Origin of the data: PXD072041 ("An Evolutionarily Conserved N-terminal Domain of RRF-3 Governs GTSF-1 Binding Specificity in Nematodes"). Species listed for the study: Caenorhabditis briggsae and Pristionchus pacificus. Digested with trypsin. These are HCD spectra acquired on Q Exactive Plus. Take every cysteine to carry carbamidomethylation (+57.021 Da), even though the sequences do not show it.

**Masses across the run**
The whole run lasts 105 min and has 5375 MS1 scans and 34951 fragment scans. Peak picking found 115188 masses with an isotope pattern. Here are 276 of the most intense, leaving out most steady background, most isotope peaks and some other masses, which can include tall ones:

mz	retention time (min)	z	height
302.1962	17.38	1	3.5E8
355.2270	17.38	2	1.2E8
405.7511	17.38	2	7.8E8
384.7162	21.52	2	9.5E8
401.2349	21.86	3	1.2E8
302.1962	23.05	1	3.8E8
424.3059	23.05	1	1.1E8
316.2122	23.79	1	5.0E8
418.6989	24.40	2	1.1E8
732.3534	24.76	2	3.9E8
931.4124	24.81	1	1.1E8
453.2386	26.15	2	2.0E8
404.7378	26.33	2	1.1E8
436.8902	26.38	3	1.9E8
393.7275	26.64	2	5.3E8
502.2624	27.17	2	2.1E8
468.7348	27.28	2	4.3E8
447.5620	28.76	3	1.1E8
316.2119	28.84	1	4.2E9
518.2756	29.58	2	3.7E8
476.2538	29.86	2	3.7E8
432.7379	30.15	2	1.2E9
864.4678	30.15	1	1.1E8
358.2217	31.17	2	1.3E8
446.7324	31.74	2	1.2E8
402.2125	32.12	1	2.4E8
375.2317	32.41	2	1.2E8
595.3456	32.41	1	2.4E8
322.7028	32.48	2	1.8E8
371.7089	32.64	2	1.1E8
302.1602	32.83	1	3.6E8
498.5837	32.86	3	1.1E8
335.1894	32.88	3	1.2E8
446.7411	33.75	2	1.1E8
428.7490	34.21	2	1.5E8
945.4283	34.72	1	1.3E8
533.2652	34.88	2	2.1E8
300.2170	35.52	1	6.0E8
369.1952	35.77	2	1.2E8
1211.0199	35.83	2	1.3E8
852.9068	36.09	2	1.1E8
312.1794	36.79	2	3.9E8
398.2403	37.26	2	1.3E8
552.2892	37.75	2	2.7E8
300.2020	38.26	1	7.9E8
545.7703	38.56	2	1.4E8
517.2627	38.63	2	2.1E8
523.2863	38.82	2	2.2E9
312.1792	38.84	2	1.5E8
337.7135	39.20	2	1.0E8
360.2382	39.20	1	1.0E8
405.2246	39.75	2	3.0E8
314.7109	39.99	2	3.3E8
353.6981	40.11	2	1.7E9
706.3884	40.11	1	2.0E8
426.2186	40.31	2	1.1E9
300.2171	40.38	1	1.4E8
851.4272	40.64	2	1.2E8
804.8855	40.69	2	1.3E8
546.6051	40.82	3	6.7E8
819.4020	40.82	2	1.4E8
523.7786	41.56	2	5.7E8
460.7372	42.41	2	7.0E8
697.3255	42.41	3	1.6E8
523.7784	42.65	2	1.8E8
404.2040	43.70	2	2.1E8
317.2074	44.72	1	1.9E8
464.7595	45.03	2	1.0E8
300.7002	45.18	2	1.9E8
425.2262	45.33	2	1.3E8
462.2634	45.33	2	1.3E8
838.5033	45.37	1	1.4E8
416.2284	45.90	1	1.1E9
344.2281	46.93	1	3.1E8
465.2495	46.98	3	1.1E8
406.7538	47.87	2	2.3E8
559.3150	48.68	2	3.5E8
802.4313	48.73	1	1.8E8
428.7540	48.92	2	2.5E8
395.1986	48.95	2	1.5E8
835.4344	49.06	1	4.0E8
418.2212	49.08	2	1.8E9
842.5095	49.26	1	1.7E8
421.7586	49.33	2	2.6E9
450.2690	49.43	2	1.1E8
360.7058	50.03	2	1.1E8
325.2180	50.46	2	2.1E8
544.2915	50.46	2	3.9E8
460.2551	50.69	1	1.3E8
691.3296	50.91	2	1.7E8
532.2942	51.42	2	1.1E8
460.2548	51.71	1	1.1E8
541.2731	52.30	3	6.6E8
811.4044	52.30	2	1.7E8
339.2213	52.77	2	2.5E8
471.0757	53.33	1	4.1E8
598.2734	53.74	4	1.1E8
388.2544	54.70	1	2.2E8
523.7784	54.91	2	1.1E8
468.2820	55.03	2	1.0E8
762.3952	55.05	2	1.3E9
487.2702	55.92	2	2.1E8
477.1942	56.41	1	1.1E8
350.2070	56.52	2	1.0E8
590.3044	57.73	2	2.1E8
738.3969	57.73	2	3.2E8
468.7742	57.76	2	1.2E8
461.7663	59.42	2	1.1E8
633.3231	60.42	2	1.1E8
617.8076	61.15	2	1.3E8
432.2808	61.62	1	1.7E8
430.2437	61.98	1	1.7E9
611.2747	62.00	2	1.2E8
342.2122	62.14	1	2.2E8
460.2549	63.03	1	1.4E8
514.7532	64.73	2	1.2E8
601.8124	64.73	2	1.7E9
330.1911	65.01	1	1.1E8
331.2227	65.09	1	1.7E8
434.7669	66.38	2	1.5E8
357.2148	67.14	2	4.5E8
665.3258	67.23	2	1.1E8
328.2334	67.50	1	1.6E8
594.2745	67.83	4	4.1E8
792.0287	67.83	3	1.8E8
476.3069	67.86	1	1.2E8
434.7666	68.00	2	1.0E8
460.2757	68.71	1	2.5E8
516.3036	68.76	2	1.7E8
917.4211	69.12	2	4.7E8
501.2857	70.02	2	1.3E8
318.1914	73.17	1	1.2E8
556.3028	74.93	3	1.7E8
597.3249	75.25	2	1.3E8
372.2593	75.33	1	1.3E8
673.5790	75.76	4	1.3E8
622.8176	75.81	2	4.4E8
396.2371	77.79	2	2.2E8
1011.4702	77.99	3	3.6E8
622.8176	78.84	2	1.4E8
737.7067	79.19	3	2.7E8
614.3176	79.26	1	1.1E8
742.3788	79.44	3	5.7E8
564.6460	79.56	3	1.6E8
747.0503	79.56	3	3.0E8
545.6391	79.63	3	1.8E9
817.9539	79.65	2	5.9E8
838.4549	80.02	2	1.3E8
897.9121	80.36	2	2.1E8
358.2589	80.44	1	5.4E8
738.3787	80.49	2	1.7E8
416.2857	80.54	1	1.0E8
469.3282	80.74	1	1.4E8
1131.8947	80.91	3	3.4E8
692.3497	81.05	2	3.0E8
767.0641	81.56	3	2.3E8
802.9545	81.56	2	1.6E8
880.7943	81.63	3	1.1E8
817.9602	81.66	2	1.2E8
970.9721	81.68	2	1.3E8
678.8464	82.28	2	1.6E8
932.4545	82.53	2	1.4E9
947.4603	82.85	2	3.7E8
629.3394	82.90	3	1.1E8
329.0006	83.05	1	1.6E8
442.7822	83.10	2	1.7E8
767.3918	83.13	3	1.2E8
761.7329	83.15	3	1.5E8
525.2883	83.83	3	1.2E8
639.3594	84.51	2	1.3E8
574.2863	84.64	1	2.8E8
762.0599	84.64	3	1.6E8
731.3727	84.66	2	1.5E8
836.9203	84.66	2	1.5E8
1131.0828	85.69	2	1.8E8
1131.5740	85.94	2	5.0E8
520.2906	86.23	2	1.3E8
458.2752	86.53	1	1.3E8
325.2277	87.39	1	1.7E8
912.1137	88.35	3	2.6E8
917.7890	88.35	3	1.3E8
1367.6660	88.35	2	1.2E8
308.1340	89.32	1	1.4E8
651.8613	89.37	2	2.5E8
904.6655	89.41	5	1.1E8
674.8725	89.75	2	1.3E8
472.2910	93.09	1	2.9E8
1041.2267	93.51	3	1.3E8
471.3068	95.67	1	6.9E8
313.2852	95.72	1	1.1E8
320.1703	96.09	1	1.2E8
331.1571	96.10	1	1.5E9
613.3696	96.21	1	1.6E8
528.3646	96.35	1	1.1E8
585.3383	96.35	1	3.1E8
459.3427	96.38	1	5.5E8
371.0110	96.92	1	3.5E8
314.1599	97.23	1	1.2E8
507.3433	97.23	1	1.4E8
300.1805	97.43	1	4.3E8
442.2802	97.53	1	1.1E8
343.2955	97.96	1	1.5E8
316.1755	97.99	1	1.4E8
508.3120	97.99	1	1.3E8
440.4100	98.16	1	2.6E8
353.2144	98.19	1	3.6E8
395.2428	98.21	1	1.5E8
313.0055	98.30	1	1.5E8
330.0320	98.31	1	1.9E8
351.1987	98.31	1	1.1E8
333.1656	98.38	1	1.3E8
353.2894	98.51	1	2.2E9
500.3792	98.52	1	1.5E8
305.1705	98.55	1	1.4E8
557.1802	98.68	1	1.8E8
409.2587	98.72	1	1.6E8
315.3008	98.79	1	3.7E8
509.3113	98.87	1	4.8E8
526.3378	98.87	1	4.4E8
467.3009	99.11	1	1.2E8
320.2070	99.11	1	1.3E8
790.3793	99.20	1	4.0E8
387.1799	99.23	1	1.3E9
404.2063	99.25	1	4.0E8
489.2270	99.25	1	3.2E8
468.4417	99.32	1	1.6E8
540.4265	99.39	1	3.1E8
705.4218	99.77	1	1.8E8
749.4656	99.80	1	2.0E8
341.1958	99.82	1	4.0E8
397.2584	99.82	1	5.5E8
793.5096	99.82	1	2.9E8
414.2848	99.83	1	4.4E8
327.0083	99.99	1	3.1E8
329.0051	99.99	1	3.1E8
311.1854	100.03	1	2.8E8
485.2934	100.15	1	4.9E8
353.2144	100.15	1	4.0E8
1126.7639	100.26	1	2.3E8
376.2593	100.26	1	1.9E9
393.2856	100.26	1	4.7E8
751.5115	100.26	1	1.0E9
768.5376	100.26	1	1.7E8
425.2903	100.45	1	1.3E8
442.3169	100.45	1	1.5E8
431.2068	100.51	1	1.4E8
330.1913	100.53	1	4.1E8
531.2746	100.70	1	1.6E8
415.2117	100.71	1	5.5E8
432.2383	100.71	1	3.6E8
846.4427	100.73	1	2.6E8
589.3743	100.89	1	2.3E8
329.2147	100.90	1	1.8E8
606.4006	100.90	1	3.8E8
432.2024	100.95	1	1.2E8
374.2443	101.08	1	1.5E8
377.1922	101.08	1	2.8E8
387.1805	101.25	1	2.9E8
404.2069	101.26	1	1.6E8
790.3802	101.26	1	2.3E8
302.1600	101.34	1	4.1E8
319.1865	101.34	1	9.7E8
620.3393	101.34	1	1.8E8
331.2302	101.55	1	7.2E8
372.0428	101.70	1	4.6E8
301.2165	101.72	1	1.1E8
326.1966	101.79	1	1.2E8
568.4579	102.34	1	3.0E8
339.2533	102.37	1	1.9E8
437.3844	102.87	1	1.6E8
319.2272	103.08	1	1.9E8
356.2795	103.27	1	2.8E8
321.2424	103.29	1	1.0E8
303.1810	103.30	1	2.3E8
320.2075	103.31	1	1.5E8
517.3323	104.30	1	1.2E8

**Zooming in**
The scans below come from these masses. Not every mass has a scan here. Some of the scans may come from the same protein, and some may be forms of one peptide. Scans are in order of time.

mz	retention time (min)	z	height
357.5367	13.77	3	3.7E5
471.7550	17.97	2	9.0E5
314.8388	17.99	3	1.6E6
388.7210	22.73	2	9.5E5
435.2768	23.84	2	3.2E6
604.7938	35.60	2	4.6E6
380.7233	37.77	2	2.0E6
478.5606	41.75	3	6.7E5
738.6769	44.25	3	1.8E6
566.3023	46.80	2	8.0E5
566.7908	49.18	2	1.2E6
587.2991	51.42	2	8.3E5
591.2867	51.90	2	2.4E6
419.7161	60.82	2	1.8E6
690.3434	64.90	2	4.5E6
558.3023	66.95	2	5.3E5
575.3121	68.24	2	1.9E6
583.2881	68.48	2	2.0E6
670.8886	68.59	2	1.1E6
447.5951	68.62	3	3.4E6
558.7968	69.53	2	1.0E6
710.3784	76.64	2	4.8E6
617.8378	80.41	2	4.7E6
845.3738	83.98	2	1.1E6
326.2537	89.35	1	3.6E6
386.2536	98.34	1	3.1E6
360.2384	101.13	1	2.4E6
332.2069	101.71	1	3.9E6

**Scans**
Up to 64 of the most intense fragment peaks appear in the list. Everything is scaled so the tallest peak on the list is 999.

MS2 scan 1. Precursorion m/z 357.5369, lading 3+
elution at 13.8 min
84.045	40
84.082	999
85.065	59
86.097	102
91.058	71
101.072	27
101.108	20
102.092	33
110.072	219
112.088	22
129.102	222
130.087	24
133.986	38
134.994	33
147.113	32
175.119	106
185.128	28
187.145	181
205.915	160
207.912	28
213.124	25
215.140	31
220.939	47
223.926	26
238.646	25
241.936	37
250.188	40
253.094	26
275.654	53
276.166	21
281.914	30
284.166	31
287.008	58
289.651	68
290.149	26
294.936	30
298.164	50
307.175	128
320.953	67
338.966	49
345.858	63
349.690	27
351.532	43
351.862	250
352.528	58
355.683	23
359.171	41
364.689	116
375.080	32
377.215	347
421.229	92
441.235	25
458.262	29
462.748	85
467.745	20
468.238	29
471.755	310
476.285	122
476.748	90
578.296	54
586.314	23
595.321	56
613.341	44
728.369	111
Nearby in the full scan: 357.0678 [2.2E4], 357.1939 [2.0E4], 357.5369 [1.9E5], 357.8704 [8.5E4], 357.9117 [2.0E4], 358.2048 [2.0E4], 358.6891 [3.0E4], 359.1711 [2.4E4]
Peak annotations:
  175.119 y1+
  276.166 y2+
  377.215 y3+
  476.285 y4+
  238.646 y4++
  613.341 y5+
  307.175 y5++
  728.369 y6+
  364.689 y6++
  421.229 y7++
  471.755 y8++
  458.262 b4+
  595.321 b5+
  298.164 b5++
  355.683 y6-H2O++
  462.748 y8-H2O++
  213.124 b2-NH3+
  441.235 b4-NH3+
  578.296 b5-NH3+
  289.651 b5-NH3++
  101.108 a1+
  351.532 p-H2O+++
  351.862 p-NH3+++
  187.145 int. TI-CO
  215.140 int. TI
  253.094 int. DH
  84.082 imm(K-NH3)
  86.097 imm(L/I)
  110.072 imm(H)
  112.088 imm(R-NH3)
Putative peptide: KTIDHVTTR
Confidence: firm

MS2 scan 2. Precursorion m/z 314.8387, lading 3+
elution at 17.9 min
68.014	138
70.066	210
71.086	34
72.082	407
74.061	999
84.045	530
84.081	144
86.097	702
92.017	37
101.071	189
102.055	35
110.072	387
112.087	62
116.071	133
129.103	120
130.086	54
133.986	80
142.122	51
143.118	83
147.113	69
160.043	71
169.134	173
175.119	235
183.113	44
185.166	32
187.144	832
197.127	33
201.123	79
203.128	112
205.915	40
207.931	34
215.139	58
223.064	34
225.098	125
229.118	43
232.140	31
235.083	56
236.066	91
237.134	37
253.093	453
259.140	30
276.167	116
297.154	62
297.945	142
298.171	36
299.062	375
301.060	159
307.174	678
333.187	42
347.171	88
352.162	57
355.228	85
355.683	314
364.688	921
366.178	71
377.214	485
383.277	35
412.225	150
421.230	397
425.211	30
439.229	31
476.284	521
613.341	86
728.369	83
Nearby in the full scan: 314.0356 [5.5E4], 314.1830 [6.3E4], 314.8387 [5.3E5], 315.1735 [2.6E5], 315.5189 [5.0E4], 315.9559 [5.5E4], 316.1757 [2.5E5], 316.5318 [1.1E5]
Relative to scan 1, the neutral mass is about 128.09 Da lighter. The peaks in common include that scan's y2+, y3+, y4+, y5+, y5++, y6+, y6++ and y7++.
Peak annotations:
  175.119 y1+
  276.167 y2+
  377.214 y3+
  476.284 y4+
  613.341 y5+
  307.174 y5++
  728.369 y6+
  364.688 y6++
  421.230 y7++
  215.139 b2+
  259.140 y2-NH3+
  298.171 y5-H2O++
  355.683 y6-H2O++
  412.225 y7-H2O++
  197.127 b2-H2O+
  74.061 a1+
  187.144 a2+
  183.113 int. VT-H2O
  201.123 int. VT
  225.098 int. DH-CO
  229.118 int. ID
  237.134 int. HV
  253.093 int. DH
  352.162 int. DHV
  366.178 int. IDH
  439.229 int. HVTT
  72.082 imm(V)
  86.097 imm(L/I)
  110.072 imm(H)
  112.087 imm(R-NH3)
Putative peptide: TIDHVTTR
Confidence: firm

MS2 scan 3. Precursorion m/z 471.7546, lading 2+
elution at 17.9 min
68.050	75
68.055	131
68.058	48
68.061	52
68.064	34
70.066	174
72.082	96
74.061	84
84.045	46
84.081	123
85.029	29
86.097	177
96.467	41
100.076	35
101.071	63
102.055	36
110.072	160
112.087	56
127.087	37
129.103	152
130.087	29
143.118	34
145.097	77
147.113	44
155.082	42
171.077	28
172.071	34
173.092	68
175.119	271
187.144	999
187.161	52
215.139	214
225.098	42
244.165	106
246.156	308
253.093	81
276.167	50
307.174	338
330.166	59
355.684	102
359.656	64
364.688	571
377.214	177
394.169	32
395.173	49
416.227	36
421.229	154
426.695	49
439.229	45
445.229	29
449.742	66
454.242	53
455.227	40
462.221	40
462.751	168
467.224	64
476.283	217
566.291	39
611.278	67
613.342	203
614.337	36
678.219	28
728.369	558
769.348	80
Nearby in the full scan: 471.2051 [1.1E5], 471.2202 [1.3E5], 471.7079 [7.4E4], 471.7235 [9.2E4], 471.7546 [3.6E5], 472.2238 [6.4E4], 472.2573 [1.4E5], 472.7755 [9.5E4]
The same neutral mass as scan 2, in a different charge state and at about the same time. Shared peaks include scan 2's y2+, y3+, y4+, y5+, y5++, y6+, y6++ and y7++.
Peak annotations:
  175.119 y1+
  276.167 y2+
  377.214 y3+
  476.283 y4+
  613.342 y5+
  307.174 y5++
  728.369 y6+
  364.688 y6++
  421.229 y7++
  215.139 b2+
  330.166 b3+
  467.224 b4+
  566.291 b5+
  355.684 y6-H2O++
  74.061 a1+
  187.144 a2+
  439.229 a4+
  462.751 p-H2O++
  225.098 int. DH-CO
  253.093 int. DH
  72.082 imm(V)
  86.097 imm(L/I)
  110.072 imm(H)
  112.087 imm(R-NH3)
Putative peptide: TIDHVTTR
Confidence: firm

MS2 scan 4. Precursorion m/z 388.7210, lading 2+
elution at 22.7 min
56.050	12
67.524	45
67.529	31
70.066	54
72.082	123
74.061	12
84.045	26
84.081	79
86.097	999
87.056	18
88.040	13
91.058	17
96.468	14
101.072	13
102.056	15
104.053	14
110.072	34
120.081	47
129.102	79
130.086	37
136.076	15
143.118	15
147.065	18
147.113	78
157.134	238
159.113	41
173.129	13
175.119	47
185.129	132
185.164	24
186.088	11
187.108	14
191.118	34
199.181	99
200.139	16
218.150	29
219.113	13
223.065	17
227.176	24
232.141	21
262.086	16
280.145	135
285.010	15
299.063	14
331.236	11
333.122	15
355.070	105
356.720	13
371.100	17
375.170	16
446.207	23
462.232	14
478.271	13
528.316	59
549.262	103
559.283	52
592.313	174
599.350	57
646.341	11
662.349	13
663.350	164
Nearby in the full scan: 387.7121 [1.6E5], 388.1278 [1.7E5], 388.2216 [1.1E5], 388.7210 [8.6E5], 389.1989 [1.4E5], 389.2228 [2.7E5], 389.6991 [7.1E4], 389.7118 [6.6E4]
Peak annotations:
  147.113 y1+
  218.150 y2+
  331.236 y3+
  478.271 y4+
  592.313 y5+
  663.350 y6+
  185.129 b2+
  446.207 b4+
  129.102 y1-H2O+
  130.086 y1-NH3+
  200.139 y2-H2O+
  528.316 y5-CH4SO+
  599.350 y6-CH4SO+
  157.134 a2+
  356.720 p-CH4SO++
  186.088 int. AN
  262.086 int. NM[Oxidation]
  333.122 int. ANM[Oxidation]
  375.170 int. NM[Oxidation]I
  84.081 imm(K-NH3)
  86.097 imm(L/I)
  87.056 imm(N)
  104.053 imm(M)
Putative peptide: LANM[Oxidation]IAK
Confidence: firm

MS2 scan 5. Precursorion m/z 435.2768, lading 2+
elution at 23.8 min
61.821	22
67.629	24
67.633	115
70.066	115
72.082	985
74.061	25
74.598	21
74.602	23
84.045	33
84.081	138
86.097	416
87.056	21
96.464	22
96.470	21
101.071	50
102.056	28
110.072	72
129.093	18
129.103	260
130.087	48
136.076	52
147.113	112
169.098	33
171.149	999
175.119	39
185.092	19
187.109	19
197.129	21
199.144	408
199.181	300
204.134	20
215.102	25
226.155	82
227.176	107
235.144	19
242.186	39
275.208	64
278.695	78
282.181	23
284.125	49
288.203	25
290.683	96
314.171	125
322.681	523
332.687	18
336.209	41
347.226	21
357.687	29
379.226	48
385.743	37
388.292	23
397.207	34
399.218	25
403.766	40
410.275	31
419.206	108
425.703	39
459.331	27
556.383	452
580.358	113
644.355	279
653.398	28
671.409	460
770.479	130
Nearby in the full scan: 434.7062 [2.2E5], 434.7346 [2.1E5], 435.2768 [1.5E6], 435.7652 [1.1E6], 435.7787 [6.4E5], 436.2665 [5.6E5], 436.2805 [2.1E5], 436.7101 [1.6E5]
Peak annotations:
  147.113 y1+
  275.208 y2+
  388.292 y3+
  459.331 y4+
  556.383 y5+
  278.695 y5++
  671.409 y6+
  336.209 y6++
  770.479 y7+
  385.743 y7++
  199.144 b2+
  314.171 b3+
  129.103 y1-H2O+
  130.087 y1-NH3+
  653.398 y6-H2O+
  171.149 a2+
  169.098 int. PA
  187.109 int. VD-CO
  215.102 int. VD
  242.186 int. LK
  282.181 int. PAL
  284.125 int. DPA
  397.207 int. DPAL
  410.275 int. PALK
  70.066 imm(P)
  72.082 imm(V)
  84.081 imm(K-NH3)
  86.097 imm(L/I)
Putative peptide: VVDPALKK
Confidence: firm

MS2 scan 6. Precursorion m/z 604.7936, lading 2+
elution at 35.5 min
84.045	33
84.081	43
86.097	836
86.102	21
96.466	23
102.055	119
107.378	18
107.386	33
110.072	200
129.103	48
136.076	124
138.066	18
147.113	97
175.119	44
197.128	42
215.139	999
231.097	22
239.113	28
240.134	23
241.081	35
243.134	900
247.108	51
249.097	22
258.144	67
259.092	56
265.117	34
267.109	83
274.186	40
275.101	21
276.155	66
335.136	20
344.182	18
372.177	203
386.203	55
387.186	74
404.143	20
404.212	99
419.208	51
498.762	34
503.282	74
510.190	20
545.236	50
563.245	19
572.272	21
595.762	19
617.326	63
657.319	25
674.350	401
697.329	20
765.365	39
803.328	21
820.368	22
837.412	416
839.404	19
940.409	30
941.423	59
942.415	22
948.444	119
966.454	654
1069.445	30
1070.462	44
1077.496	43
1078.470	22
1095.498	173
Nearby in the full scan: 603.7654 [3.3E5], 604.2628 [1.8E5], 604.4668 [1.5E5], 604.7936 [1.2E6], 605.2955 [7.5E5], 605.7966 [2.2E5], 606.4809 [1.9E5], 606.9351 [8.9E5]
Peak annotations:
  147.113 y1+
  276.155 y2+
  404.212 y3+
  503.282 y4+
  617.326 y5+
  674.350 y6+
  837.412 y7+
  419.208 y7++
  966.454 y8+
  1095.498 y9+
  243.134 b2+
  372.177 b3+
  129.103 y1-H2O+
  258.144 y2-H2O+
  386.203 y3-H2O+
  387.186 y3-NH3+
  657.319 y6-NH3+
  948.444 y8-H2O+
  1078.470 y9-NH3+
  215.139 a2+
  344.182 a3+
  231.097 int. EE-CO
  241.081 int. EE-H2O
  259.092 int. EE
  335.136 int. YGN
  84.045 imm(E-H2O)
  84.081 imm(K-NH3)
  86.097 imm(L/I)
  102.055 imm(E)
  136.076 imm(Y)
Putative peptide: LEEYGNVQEK
Confidence: firm

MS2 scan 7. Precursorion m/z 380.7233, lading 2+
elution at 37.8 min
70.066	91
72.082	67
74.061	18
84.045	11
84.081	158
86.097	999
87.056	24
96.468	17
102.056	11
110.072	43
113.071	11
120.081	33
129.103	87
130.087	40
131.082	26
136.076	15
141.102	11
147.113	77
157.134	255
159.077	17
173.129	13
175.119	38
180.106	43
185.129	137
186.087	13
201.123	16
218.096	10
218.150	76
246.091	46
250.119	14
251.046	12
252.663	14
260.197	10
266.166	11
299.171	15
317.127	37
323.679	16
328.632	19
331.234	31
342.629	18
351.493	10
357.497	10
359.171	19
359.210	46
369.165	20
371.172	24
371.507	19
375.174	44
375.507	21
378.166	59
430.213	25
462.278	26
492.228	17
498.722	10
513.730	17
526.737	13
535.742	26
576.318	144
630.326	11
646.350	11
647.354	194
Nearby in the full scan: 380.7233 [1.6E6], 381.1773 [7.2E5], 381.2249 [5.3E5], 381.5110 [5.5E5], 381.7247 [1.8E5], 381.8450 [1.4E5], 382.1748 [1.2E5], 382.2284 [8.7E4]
Compared with scan 4, the neutral mass is about 16.00 Da lighter. Recurring here: that scan's b2+, y1+, y2+ and y3+. Shifted by that mass: that scan's b4+ to 430.213, y4+ to 462.278, y5+ to 576.318, y6+ to 647.354.
Peak annotations:
  147.113 y1+
  218.150 y2+
  331.234 y3+
  462.278 y4+
  576.318 y5+
  647.354 y6+
  185.129 b2+
  299.171 b3+
  430.213 b4+
  129.103 y1-H2O+
  130.087 y1-NH3+
  201.123 y2-NH3+
  630.326 y6-NH3+
  157.134 a2+
  186.087 int. AN
  218.096 int. NM-CO
  246.091 int. NM
  317.127 int. ANM
  84.081 imm(K-NH3)
  86.097 imm(L/I)
  87.056 imm(N)
Putative peptide: LANMIAK
Confidence: firm

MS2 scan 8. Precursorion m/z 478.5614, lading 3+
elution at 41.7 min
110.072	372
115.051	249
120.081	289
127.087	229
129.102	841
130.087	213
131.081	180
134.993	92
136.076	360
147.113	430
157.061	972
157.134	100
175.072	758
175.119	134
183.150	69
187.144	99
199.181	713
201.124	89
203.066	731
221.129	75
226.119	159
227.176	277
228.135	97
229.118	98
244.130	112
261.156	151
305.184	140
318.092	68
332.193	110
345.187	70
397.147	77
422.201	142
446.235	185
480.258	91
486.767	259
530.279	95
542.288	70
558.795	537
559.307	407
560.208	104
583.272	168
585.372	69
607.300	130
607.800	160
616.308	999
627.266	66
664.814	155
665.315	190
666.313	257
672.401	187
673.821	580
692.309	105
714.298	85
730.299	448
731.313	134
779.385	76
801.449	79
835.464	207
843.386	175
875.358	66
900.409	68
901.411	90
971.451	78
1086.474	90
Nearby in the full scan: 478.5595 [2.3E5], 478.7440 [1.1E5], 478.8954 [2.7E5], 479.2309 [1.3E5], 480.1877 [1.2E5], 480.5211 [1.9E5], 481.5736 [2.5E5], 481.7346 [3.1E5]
Peak annotations:
  147.113 y1+
  261.156 y2+
  131.081 y2++
  332.193 y3+
  446.235 y4+
  672.401 y6+
  835.464 y7+
  486.767 y8++
  530.279 y9++
  558.795 y10++
  616.308 y11++
  673.821 y12++
  203.066 b2+
  318.092 b3+
  875.358 b8+
  129.102 y1-H2O+
  130.087 y1-NH3+
  244.130 y2-NH3+
  542.288 y5-NH3+
  607.300 y11-H2O++
  607.800 y11-NH3++
  664.814 y12-H2O++
  665.315 y12-NH3++
  175.072 a2+
  199.181 int. IL-CO
  227.176 int. IL
  228.135 int. LN
  397.147 int. DGSH
  110.072 imm(H)
  136.076 imm(Y)
Putative peptide: SDDGSHYILNANK
Confidence: firm

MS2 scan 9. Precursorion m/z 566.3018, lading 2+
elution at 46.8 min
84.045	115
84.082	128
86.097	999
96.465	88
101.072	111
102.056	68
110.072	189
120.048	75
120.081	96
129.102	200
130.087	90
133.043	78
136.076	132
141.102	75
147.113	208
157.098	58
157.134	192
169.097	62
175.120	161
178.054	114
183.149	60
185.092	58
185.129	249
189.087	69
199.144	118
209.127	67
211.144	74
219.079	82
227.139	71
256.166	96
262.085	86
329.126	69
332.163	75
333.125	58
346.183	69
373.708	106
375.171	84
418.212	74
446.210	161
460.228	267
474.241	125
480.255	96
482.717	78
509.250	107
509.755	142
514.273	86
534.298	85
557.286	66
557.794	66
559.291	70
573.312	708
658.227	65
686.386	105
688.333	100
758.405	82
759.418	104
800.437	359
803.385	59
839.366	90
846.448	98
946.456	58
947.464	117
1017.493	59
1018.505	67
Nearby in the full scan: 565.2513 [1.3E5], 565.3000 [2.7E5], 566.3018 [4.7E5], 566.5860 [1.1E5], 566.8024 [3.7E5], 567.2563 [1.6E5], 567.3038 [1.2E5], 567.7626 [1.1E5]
Peak annotations:
  175.120 y1+
  346.183 y3+
  460.228 y4+
  573.312 y5+
  686.386 y6+
  800.437 y7+
  947.464 y8+
  474.241 y8++
  1018.505 y9+
  509.755 y9++
  185.129 b2+
  332.163 b3+
  446.210 b4+
  559.291 b5+
  157.134 a2+
  418.212 a4+
  534.298 p-CH4SO++
  557.286 p-H2O++
  557.794 p-NH3++
  219.079 int. AM[Oxidation]
  262.085 int. M[Oxidation]N
  333.125 int. AM[Oxidation]N
  375.171 int. M[Oxidation]NI
  86.097 imm(L/I)
Putative peptide: IAM[Oxidation]NILNNGR
Confidence: firm

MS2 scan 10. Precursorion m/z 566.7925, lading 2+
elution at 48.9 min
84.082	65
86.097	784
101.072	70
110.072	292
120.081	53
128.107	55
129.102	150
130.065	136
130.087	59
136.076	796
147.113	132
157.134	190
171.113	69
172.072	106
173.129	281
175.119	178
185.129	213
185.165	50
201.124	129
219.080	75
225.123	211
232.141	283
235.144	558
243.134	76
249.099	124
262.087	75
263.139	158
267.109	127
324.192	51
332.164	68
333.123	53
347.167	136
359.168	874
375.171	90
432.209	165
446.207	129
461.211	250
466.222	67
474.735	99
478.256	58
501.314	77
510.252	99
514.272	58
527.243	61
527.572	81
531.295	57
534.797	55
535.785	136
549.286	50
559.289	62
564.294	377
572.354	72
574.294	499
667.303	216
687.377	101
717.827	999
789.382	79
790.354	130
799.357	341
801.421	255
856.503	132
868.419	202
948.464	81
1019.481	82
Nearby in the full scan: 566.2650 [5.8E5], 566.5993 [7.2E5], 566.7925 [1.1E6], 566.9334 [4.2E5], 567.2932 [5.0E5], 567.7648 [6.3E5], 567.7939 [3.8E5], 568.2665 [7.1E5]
Against scan 9, the neutral mass is about 0.98 Da heavier. Shared peaks include that scan's b2+, b3+, b4+, b5+ and y1+. Shifted by that mass: scan 9's y3+ to 347.167, y4+ to 461.211, y5+ to 574.294, y6+ to 687.377, y7+ to 801.421.
Peak annotations:
  175.119 y1+
  232.141 y2+
  347.167 y3+
  461.211 y4+
  574.294 y5+
  687.377 y6+
  801.421 y7+
  948.464 y8+
  474.735 y8++
  510.252 y9++
  185.129 b2+
  332.164 b3+
  446.207 b4+
  559.289 b5+
  466.222 y8-NH3++
  157.134 a2+
  531.295 a5+
  534.797 p-CH4SO++
  333.123 int. AM[Oxidation]N
  375.171 int. M[Oxidation]NI
  86.097 imm(L/I)
Putative peptide: IAM[Oxidation]NILNN[Deamidated]GR
Confidence: firm

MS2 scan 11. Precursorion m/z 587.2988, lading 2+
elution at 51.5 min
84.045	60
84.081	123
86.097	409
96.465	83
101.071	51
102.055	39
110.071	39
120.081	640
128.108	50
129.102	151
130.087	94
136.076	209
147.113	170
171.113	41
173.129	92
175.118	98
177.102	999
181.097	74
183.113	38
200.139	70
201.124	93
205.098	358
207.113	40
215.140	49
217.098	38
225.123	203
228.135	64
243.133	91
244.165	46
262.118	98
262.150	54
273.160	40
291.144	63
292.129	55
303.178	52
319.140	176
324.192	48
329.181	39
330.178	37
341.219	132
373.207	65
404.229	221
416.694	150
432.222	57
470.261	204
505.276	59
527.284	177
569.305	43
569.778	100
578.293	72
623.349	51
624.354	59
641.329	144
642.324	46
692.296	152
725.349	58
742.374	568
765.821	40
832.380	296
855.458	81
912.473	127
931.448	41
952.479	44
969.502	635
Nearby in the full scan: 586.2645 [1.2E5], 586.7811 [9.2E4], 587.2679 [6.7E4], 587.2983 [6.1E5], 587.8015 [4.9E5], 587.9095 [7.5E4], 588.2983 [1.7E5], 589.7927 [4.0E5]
Peak annotations:
  147.113 y1+
  373.207 y3+
  470.261 y4+
  527.284 y5+
  641.329 y6+
  742.374 y7+
  855.458 y8+
  912.473 y9+
  969.502 y10+
  205.098 b2+
  262.118 b3+
  319.140 b4+
  432.222 b5+
  129.102 y1-H2O+
  130.087 y1-NH3+
  725.349 y7-NH3+
  952.479 y10-NH3+
  177.102 a2+
  291.144 a4+
  404.229 a5+
  578.293 p-H2O++
  171.113 int. GI
  215.140 int. IT
  228.135 int. GGI
  329.181 int. ITN
  84.045 imm(E-H2O)
  84.081 imm(K-NH3)
  86.097 imm(L/I)
  102.055 imm(E)
  120.081 imm(F)
Putative peptide: GFGGITNGPPEK
Confidence: firm

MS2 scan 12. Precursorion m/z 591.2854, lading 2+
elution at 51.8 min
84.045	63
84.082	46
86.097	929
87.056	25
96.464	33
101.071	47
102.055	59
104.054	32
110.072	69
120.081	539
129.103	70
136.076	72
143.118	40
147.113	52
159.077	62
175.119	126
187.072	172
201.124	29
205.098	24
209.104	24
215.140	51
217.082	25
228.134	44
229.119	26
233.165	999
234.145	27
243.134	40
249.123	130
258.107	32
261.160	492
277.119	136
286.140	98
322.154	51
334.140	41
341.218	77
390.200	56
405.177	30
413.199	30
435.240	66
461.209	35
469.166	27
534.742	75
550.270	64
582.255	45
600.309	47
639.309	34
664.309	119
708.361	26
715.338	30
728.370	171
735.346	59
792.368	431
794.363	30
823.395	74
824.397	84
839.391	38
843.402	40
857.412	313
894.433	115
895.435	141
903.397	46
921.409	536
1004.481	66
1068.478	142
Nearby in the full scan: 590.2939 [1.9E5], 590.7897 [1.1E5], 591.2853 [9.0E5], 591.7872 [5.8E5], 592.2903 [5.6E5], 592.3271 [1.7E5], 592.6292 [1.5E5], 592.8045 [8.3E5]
Peak annotations:
  175.119 y1+
  322.154 y2+
  435.240 y3+
  550.270 y4+
  664.309 y5+
  735.346 y6+
  792.368 y7+
  921.409 y8+
  461.209 y8++
  1068.478 y9+
  534.742 y9++
  261.160 b2+
  390.200 b3+
  600.309 y5-CH4SO+
  728.370 y7-CH4SO+
  857.412 y8-CH4SO+
  903.397 y8-H2O+
  1004.481 y9-CH4SO+
  233.165 a2+
  159.077 int. EG-CO
  187.072 int. EG
  201.124 int. DI-CO
  229.119 int. DI
  249.123 int. FE-CO
  258.107 int. EGA
  277.119 int. FE
  334.140 int. FEG
  405.177 int. FEGA
  84.045 imm(E-H2O)
  86.097 imm(L/I)
  87.056 imm(N)
  102.055 imm(E)
  104.054 imm(M)
  120.081 imm(F)
Putative peptide: IFEGANDIM[Oxidation]R
Confidence: firm

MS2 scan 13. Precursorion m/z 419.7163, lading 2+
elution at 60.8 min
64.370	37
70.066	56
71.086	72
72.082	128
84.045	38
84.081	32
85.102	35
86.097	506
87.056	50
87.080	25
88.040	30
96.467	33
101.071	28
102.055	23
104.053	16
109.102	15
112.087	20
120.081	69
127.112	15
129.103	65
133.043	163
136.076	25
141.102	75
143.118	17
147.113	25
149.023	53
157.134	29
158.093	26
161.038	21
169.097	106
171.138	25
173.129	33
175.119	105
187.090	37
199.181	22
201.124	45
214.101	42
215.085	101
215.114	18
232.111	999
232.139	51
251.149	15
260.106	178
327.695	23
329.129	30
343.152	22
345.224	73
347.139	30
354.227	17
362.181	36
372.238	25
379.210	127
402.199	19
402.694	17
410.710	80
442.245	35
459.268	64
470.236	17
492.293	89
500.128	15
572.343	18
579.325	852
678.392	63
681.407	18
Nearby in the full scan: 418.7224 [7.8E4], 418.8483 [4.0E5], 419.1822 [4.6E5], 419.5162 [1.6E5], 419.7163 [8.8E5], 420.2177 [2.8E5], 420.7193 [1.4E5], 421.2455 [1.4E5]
Peak annotations:
  175.119 y1+
  232.139 y2+
  379.210 y3+
  492.293 y4+
  579.325 y5+
  678.392 y6+
  260.106 b2+
  347.139 b3+
  158.093 y1-NH3+
  215.114 y2-NH3+
  362.181 y3-NH3+
  329.129 b3-H2O+
  133.043 a1+
  232.111 a2+
  410.710 p-H2O++
  173.129 int. SL-CO
  201.124 int. SL
  72.082 imm(V)
  86.097 imm(L/I)
  112.087 imm(R-NH3)
  120.081 imm(F)
Putative peptide: CVSLFGR
Confidence: firm

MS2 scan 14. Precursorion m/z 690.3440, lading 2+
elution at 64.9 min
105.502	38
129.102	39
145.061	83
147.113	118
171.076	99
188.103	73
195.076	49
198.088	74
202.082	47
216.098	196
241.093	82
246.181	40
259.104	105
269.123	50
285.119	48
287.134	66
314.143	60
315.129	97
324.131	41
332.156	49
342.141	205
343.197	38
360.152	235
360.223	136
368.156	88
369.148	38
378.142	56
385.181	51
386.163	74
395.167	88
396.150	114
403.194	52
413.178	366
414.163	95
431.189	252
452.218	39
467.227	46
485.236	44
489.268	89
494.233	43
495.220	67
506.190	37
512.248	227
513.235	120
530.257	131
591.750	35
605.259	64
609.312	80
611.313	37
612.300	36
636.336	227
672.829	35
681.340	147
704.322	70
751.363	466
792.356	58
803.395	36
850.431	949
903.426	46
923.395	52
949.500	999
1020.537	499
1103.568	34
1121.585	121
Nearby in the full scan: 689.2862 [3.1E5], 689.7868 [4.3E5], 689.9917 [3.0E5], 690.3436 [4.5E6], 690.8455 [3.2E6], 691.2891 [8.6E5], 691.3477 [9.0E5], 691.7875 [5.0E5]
Peak annotations:
  147.113 y1+
  246.181 y2+
  360.223 y3+
  489.268 y4+
  636.336 y5+
  751.363 y6+
  850.431 y7+
  949.500 y8+
  1020.537 y9+
  1121.585 y10+
  145.061 b2+
  259.104 b3+
  360.152 b4+
  431.189 b5+
  530.257 b6+
  129.102 y1-H2O+
  343.197 y3-NH3+
  1103.568 y10-H2O+
  609.312 y11-H2O++
  241.093 b3-H2O+
  342.141 b4-H2O+
  413.178 b5-H2O+
  414.163 b5-NH3+
  512.248 b6-H2O+
  513.235 b6-NH3+
  611.313 b7-H2O+
  612.300 b7-NH3+
  332.156 a4+
  403.194 a5+
  681.340 p-H2O++
  188.103 int. NT-CO
  198.088 int. NT-H2O
  202.082 int. SN
  216.098 int. NT
  269.123 int. NTA-H2O
  287.134 int. NTA
  506.190 int. DFEN
Putative peptide: GSNTAVVDFENVK
Confidence: firm

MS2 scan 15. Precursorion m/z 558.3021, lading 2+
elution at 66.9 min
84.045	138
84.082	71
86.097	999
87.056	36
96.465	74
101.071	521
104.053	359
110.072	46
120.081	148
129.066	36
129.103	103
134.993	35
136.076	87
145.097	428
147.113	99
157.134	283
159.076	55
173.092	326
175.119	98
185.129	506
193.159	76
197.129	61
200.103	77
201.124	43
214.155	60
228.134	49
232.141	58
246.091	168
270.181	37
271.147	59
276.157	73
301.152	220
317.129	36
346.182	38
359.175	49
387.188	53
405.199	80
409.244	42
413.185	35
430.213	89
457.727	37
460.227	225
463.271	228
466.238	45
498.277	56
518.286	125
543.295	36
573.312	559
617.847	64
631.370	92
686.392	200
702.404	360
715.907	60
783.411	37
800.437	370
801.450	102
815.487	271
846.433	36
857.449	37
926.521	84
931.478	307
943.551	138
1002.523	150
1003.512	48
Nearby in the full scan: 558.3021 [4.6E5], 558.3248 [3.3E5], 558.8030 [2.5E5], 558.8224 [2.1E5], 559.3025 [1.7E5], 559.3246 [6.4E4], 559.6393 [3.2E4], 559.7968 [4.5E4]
Against scan 9, the neutral mass is about 16.00 Da lighter. Recurring here: scan 9's b2+, y1+, y3+, y4+, y5+, y6+ and y7+. Moved by the same mass, divided by the ion's charge: scan 9's b4+ to 430.213, b5+ to 543.295, y8+ to 931.478, y8++ to 466.238, y9+ to 1002.523.
Peak annotations:
  175.119 y1+
  232.141 y2+
  346.182 y3+
  460.227 y4+
  573.312 y5+
  686.392 y6+
  800.437 y7+
  931.478 y8+
  466.238 y8++
  1002.523 y9+
  185.129 b2+
  430.213 b4+
  543.295 b5+
  783.411 y7-NH3+
  457.727 y8-NH3++
  413.185 b4-NH3+
  157.134 a2+
  228.134 int. NI
  246.091 int. MN
  317.129 int. AMN
  359.175 int. MNI
  86.097 imm(L/I)
  87.056 imm(N)
  104.053 imm(M)
Putative peptide: IAMNILNNGR
Confidence: firm

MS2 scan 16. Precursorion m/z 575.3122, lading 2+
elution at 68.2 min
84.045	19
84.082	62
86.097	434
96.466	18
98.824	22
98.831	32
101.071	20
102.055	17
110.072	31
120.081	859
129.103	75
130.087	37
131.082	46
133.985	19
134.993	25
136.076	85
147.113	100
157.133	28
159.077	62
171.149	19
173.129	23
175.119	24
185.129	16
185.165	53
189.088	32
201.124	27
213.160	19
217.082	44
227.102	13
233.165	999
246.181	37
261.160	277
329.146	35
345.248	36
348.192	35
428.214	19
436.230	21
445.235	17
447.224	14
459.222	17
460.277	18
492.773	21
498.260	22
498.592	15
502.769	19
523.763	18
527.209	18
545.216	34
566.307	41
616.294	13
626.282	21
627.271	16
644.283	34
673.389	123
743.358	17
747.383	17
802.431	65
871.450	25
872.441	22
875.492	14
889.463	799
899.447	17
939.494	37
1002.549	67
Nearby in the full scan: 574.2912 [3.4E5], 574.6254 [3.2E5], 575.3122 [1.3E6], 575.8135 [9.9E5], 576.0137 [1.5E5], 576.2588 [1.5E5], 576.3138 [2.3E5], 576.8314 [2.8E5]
Peak annotations:
  147.113 y1+
  246.181 y2+
  345.248 y3+
  460.277 y4+
  673.389 y6+
  802.431 y7+
  889.463 y8+
  445.235 y8++
  1002.549 y9+
  261.160 b2+
  348.192 b3+
  129.103 y1-H2O+
  130.087 y1-NH3+
  871.450 y8-H2O+
  872.441 y8-NH3+
  436.230 y8-H2O++
  492.773 y9-H2O++
  459.222 b4-H2O+
  233.165 a2+
  566.307 p-H2O++
  173.129 int. LS-CO
  189.088 int. SE-CO
  201.124 int. LS
  217.082 int. SE
  329.146 int. VND
  428.214 int. VNDV
  84.045 imm(E-H2O)
  84.082 imm(K-NH3)
  86.097 imm(L/I)
  102.055 imm(E)
  120.081 imm(F)
Putative peptide: FLSEVNDVVK
Confidence: firm

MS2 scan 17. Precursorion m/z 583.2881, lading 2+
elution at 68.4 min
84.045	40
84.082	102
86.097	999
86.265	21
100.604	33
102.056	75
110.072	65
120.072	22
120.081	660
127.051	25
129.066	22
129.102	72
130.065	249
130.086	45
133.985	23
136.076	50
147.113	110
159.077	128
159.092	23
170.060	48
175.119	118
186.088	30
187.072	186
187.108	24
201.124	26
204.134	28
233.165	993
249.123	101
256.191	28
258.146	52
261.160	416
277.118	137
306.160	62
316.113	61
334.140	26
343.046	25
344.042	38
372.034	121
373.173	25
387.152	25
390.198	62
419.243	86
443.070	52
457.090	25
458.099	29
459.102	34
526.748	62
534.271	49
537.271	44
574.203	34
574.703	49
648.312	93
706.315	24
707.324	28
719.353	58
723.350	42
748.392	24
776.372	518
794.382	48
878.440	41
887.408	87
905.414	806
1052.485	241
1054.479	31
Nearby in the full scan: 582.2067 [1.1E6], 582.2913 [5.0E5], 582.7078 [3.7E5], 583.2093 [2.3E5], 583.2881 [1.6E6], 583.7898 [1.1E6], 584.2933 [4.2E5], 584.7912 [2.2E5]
Compared with scan 12, this peptide measures about 15.99 Da lighter. Recurring here: scan 12's b2+, b3+ and y1+. Shifted by that mass: that scan's y2+ to 306.160, y3+ to 419.243, y4+ to 534.271, y5+ to 648.312, y6+ to 719.353.
Peak annotations:
  175.119 y1+
  306.160 y2+
  419.243 y3+
  534.271 y4+
  648.312 y5+
  719.353 y6+
  776.372 y7+
  905.414 y8+
  1052.485 y9+
  526.748 y9++
  261.160 b2+
  390.198 b3+
  887.408 y8-H2O+
  233.165 a2+
  129.066 int. GA
  159.077 int. EG-CO
  186.088 int. AN
  187.072 int. EG
  249.123 int. FE-CO
  277.118 int. FE
  334.140 int. FEG
  84.045 imm(E-H2O)
  86.097 imm(L/I)
  102.056 imm(E)
  120.081 imm(F)
Putative peptide: IFEGANDIMR
Confidence: firm

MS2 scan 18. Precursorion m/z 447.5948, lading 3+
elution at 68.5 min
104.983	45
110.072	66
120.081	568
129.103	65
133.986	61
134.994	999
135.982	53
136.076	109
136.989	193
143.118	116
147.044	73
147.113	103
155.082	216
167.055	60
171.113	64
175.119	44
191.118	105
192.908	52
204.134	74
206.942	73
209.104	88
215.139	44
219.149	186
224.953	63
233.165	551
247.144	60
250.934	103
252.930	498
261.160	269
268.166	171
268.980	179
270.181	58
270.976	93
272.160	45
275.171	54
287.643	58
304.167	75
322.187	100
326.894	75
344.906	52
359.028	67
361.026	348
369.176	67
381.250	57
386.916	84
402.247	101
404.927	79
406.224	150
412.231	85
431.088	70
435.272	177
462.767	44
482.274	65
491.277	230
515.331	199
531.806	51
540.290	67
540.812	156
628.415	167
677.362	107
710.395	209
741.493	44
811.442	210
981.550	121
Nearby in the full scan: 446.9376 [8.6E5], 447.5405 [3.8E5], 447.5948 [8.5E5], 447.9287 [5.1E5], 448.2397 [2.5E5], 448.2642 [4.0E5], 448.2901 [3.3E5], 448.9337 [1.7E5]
Peak annotations:
  147.113 y1+
  204.134 y2+
  275.171 y3+
  412.231 y4+
  540.290 y5+
  710.395 y7+
  811.442 y8+
  406.224 y8++
  462.767 y9++
  981.550 y10+
  491.277 y10++
  540.812 y11++
  261.160 b2+
  129.103 y1-H2O+
  482.274 y10-H2O++
  531.806 y11-H2O++
  233.165 a2+
  270.181 int. VGL
  272.160 int. GLT
  304.167 int. FVG
  110.072 imm(H)
  120.081 imm(F)
Putative peptide: IFVGLTGIQHAGK
Confidence: firm

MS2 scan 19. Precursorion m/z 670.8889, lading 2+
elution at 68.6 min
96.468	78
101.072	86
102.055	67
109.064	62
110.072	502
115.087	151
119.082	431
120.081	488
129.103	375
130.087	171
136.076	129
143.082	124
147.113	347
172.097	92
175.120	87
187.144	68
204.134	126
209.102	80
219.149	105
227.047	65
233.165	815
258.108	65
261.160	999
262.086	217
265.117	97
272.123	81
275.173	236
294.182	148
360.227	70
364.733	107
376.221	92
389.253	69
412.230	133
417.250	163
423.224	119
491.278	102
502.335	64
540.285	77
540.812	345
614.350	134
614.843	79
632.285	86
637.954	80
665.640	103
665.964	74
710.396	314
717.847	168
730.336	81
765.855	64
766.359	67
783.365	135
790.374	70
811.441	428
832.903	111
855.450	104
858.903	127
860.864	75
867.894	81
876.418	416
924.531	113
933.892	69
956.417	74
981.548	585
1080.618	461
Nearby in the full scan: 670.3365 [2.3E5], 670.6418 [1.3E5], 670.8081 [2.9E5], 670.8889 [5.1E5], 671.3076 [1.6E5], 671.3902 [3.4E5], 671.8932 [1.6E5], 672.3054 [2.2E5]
The same neutral mass as scan 18, at another charge and at about the same time. Recurring here: that scan's y3+, y4+, y5+, y7+, y8+, y10+, y10++ and y11++.
Peak annotations:
  147.113 y1+
  204.134 y2+
  275.173 y3+
  412.230 y4+
  540.285 y5+
  710.396 y7+
  811.441 y8+
  924.531 y9+
  981.548 y10+
  491.278 y10++
  1080.618 y11+
  540.812 y11++
  614.350 y12++
  261.160 b2+
  360.227 b3+
  417.250 b4+
  129.103 y1-H2O+
  130.087 y1-NH3+
  233.165 a2+
  389.253 a4+
  209.102 int. HA
  101.072 imm(Q)
  110.072 imm(H)
  120.081 imm(F)
Putative peptide: IFVGLTGIQHAGK
Confidence: firm

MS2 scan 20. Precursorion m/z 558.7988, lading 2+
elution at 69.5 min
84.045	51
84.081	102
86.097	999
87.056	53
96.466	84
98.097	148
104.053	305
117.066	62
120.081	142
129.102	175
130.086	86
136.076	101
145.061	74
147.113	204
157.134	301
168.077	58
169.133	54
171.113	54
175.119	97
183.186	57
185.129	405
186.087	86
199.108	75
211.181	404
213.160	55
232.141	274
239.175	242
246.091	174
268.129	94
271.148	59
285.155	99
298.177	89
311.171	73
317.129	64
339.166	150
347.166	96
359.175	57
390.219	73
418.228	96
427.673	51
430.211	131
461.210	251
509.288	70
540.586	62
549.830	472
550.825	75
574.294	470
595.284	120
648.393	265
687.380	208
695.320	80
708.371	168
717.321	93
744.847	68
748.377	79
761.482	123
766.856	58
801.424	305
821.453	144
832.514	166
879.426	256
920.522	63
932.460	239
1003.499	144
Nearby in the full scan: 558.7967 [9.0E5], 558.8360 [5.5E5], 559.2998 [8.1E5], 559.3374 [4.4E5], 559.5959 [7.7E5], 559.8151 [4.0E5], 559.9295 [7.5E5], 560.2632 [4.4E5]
Against scan 15, the neutral mass is about 0.99 Da heavier. The peaks in common include that scan's b2+, b4+, y1+ and y2+. Shifted by that mass: that scan's y3+ to 347.166, y4+ to 461.210, y5+ to 574.294, y6+ to 687.380, y7+ to 801.424.
Peak annotations:
  175.119 y1+
  232.141 y2+
  347.166 y3+
  461.210 y4+
  574.294 y5+
  687.380 y6+
  801.424 y7+
  932.460 y8+
  1003.499 y9+
  185.129 b2+
  430.211 b4+
  157.134 a2+
  246.091 int. MN
  317.129 int. AMN
  359.175 int. MNI
  86.097 imm(L/I)
  87.056 imm(N)
  104.053 imm(M)
Putative peptide: IAMNILNN[Deamidated]GR
Confidence: good

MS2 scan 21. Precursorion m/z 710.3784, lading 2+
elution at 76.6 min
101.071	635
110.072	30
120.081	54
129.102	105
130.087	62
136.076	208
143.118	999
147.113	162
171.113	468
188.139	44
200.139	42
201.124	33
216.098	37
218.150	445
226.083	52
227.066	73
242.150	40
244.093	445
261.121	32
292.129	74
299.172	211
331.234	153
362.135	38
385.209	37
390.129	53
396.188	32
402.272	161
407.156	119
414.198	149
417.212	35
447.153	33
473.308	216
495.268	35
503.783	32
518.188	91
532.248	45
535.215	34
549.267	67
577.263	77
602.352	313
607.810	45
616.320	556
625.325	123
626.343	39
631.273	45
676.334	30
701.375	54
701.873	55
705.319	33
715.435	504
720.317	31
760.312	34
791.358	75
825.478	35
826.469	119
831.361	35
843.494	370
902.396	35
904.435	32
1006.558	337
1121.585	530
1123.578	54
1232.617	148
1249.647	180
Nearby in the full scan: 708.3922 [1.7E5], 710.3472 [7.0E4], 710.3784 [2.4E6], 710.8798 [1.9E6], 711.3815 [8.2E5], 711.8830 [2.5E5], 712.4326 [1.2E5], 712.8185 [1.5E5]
Peak annotations:
  147.113 y1+
  218.150 y2+
  331.234 y3+
  402.272 y4+
  473.308 y5+
  602.352 y6+
  715.435 y7+
  843.494 y8+
  1006.558 y9+
  503.783 y9++
  1121.585 y10+
  1249.647 y11+
  625.325 y11++
  171.113 b2+
  299.172 b3+
  414.198 b4+
  577.263 b5+
  705.319 b6+
  129.102 y1-H2O+
  130.087 y1-NH3+
  200.139 y2-H2O+
  201.124 y2-NH3+
  825.478 y8-H2O+
  826.469 y8-NH3+
  495.268 y9-NH3++
  1232.617 y11-NH3+
  616.320 y11-H2O++
  396.188 b4-H2O+
  143.118 a2+
  549.267 a5+
  701.375 p-H2O++
  216.098 int. QD-CO
  242.150 int. IQ
  244.093 int. QD
  292.129 int. YQ
  385.209 int. LEAA
  407.156 int. QDY
  535.215 int. QDYQ
  101.071 imm(Q)
  136.076 imm(Y)
  701.873 p-H2O++ iso1
Putative peptide: GIQDYQLEAAIAK
Confidence: firm

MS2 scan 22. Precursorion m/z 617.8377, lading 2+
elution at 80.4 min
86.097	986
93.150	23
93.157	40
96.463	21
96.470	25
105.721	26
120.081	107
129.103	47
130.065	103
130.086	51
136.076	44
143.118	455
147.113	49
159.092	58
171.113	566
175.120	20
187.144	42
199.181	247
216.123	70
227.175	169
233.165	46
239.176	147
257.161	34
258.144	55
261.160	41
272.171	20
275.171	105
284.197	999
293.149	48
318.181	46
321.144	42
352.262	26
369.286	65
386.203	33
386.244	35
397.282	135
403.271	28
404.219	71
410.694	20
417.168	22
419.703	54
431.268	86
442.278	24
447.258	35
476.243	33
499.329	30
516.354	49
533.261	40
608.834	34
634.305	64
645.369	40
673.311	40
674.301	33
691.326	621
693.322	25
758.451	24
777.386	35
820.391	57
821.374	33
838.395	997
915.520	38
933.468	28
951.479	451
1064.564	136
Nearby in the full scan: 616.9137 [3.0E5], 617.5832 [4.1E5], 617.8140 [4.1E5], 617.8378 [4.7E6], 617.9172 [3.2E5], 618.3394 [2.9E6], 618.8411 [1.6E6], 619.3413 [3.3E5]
Peak annotations:
  147.113 y1+
  275.171 y2+
  404.219 y3+
  533.261 y4+
  634.305 y5+
  691.326 y6+
  838.395 y7+
  419.703 y7++
  951.479 y8+
  476.243 y8++
  1064.564 y9+
  171.113 b2+
  284.197 b3+
  397.282 b4+
  129.103 y1-H2O+
  130.086 y1-NH3+
  257.161 y2-H2O+
  258.144 y2-NH3+
  386.203 y3-H2O+
  673.311 y6-H2O+
  674.301 y6-NH3+
  820.391 y7-H2O+
  821.374 y7-NH3+
  410.694 y7-H2O++
  933.468 y8-H2O+
  143.118 a2+
  369.286 a4+
  608.834 p-H2O++
  199.181 int. IL-CO
  227.175 int. IL
  233.165 int. LF-CO
  261.160 int. LF
  318.181 int. LFG
  431.268 int. LLFG
  86.097 imm(L/I)
  120.081 imm(F)
Putative peptide: GILLFGTEEQK
Confidence: firm

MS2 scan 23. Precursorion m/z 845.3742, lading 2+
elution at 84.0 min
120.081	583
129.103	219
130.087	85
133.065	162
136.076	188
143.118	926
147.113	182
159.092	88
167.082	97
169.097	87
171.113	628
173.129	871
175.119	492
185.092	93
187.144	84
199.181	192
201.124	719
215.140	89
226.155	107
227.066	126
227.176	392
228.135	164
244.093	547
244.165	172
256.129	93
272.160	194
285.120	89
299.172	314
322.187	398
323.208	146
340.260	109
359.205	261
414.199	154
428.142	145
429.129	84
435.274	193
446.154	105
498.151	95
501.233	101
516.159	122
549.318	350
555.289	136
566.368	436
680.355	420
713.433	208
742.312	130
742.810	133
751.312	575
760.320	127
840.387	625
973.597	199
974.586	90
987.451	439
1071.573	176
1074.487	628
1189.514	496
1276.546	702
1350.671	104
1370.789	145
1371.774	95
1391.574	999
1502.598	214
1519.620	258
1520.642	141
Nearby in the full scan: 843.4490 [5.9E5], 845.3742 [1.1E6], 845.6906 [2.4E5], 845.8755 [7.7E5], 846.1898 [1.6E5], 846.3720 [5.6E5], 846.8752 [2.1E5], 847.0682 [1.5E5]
Peak annotations:
  175.119 y1+
  322.187 y2+
  435.274 y3+
  549.318 y4+
  680.355 y5+
  840.387 y6+
  987.451 y7+
  1074.487 y8+
  1189.514 y9+
  1276.546 y10+
  1391.574 y11+
  1519.620 y12+
  760.320 y12++
  171.113 b2+
  299.172 b3+
  414.199 b4+
  501.233 b5+
  1502.598 y12-NH3+
  751.312 y12-H2O++
  143.118 a2+
  228.135 int. VQ
  244.093 int. QD
  446.154 int. QDSD
  120.081 imm(F)
Putative peptide: AVQDSDSFCMNLFR
Confidence: firm

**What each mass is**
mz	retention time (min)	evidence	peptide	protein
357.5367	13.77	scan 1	KTIDHVTTR	Very long-chain specific acyl-CoA dehydrogenase, mitochondrial (A0A2A6CW73)
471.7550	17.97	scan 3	TIDHVTTR	Very long-chain specific acyl-CoA dehydrogenase, mitochondrial (A0A2A6CW73)
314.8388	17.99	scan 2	TIDHVTTR	Very long-chain specific acyl-CoA dehydrogenase, mitochondrial (A0A2A6CW73)
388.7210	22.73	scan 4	LANM[Oxidation]IAK	Very long-chain specific acyl-CoA dehydrogenase, mitochondrial (A0A2A6CW73)
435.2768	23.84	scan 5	VVDPALKK	Very long-chain specific acyl-CoA dehydrogenase, mitochondrial (A0A2A6CW73)
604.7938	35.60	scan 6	LEEYGNVQEK	Very long-chain specific acyl-CoA dehydrogenase, mitochondrial (A0A2A6CW73)
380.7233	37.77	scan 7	LANMIAK	Very long-chain specific acyl-CoA dehydrogenase, mitochondrial (A0A2A6CW73)
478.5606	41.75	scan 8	SDDGSHYILNANK	Very long-chain specific acyl-CoA dehydrogenase, mitochondrial (A0A2A6CW73)
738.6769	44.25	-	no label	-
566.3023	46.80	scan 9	IAM[Oxidation]NILNNGR	Very long-chain specific acyl-CoA dehydrogenase, mitochondrial (A0A2A6CW73)
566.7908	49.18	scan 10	IAM[Oxidation]NILNN[Deamidated]GR	Very long-chain specific acyl-CoA dehydrogenase, mitochondrial (A0A2A6CW73)
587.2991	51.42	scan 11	GFGGITNGPPEK	Very long-chain specific acyl-CoA dehydrogenase, mitochondrial (A0A2A6CW73)
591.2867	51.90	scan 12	IFEGANDIM[Oxidation]R	Very long-chain specific acyl-CoA dehydrogenase, mitochondrial (A0A2A6CW73)
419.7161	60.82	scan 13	CVSLFGR	Very long-chain specific acyl-CoA dehydrogenase, mitochondrial (A0A2A6CW73)
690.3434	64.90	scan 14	GSNTAVVDFENVK	Very long-chain specific acyl-CoA dehydrogenase, mitochondrial (A0A2A6CW73)
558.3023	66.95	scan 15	IAMNILNNGR	Very long-chain specific acyl-CoA dehydrogenase, mitochondrial (A0A2A6CW73)
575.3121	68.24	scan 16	FLSEVNDVVK	Very long-chain specific acyl-CoA dehydrogenase, mitochondrial (A0A2A6CW73)
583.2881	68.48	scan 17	IFEGANDIMR	Very long-chain specific acyl-CoA dehydrogenase, mitochondrial (A0A2A6CW73)
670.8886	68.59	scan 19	IFVGLTGIQHAGK	Very long-chain specific acyl-CoA dehydrogenase, mitochondrial (A0A2A6CW73)
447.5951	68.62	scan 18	IFVGLTGIQHAGK	Very long-chain specific acyl-CoA dehydrogenase, mitochondrial (A0A2A6CW73)
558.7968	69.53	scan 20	IAMNILNN[Deamidated]GR	Very long-chain specific acyl-CoA dehydrogenase, mitochondrial (A0A2A6CW73)
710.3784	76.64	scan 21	GIQDYQLEAAIAK	Very long-chain specific acyl-CoA dehydrogenase, mitochondrial (A0A2A6CW73)
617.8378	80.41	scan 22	GILLFGTEEQK	Very long-chain specific acyl-CoA dehydrogenase, mitochondrial (A0A2A6CW73)
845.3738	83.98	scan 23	AVQDSDSFCMNLFR	Very long-chain specific acyl-CoA dehydrogenase, mitochondrial (A0A2A6CW73)
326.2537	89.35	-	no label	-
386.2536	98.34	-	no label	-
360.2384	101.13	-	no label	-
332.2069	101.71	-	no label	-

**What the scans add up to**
- Scans 1, 2, 3, 4, 5, 6, 7, 8, 9, 10, 11, 12, 13, 14, 15, 16, 17, 18, 19, 20, 21, 22 and 23: 16 peptides of Very long-chain specific acyl-CoA dehydrogenase, mitochondrial (WBGene00097366, A0A2A6CW73, Pristionchus pacificus). These scans cover residues 40-53, 86-95, 162-172, 209-221, 260-271, 277-289, 305-314, 331-339, 346-362, 380-392, 433-455, 470-477 and 485-491 of its 600 residues.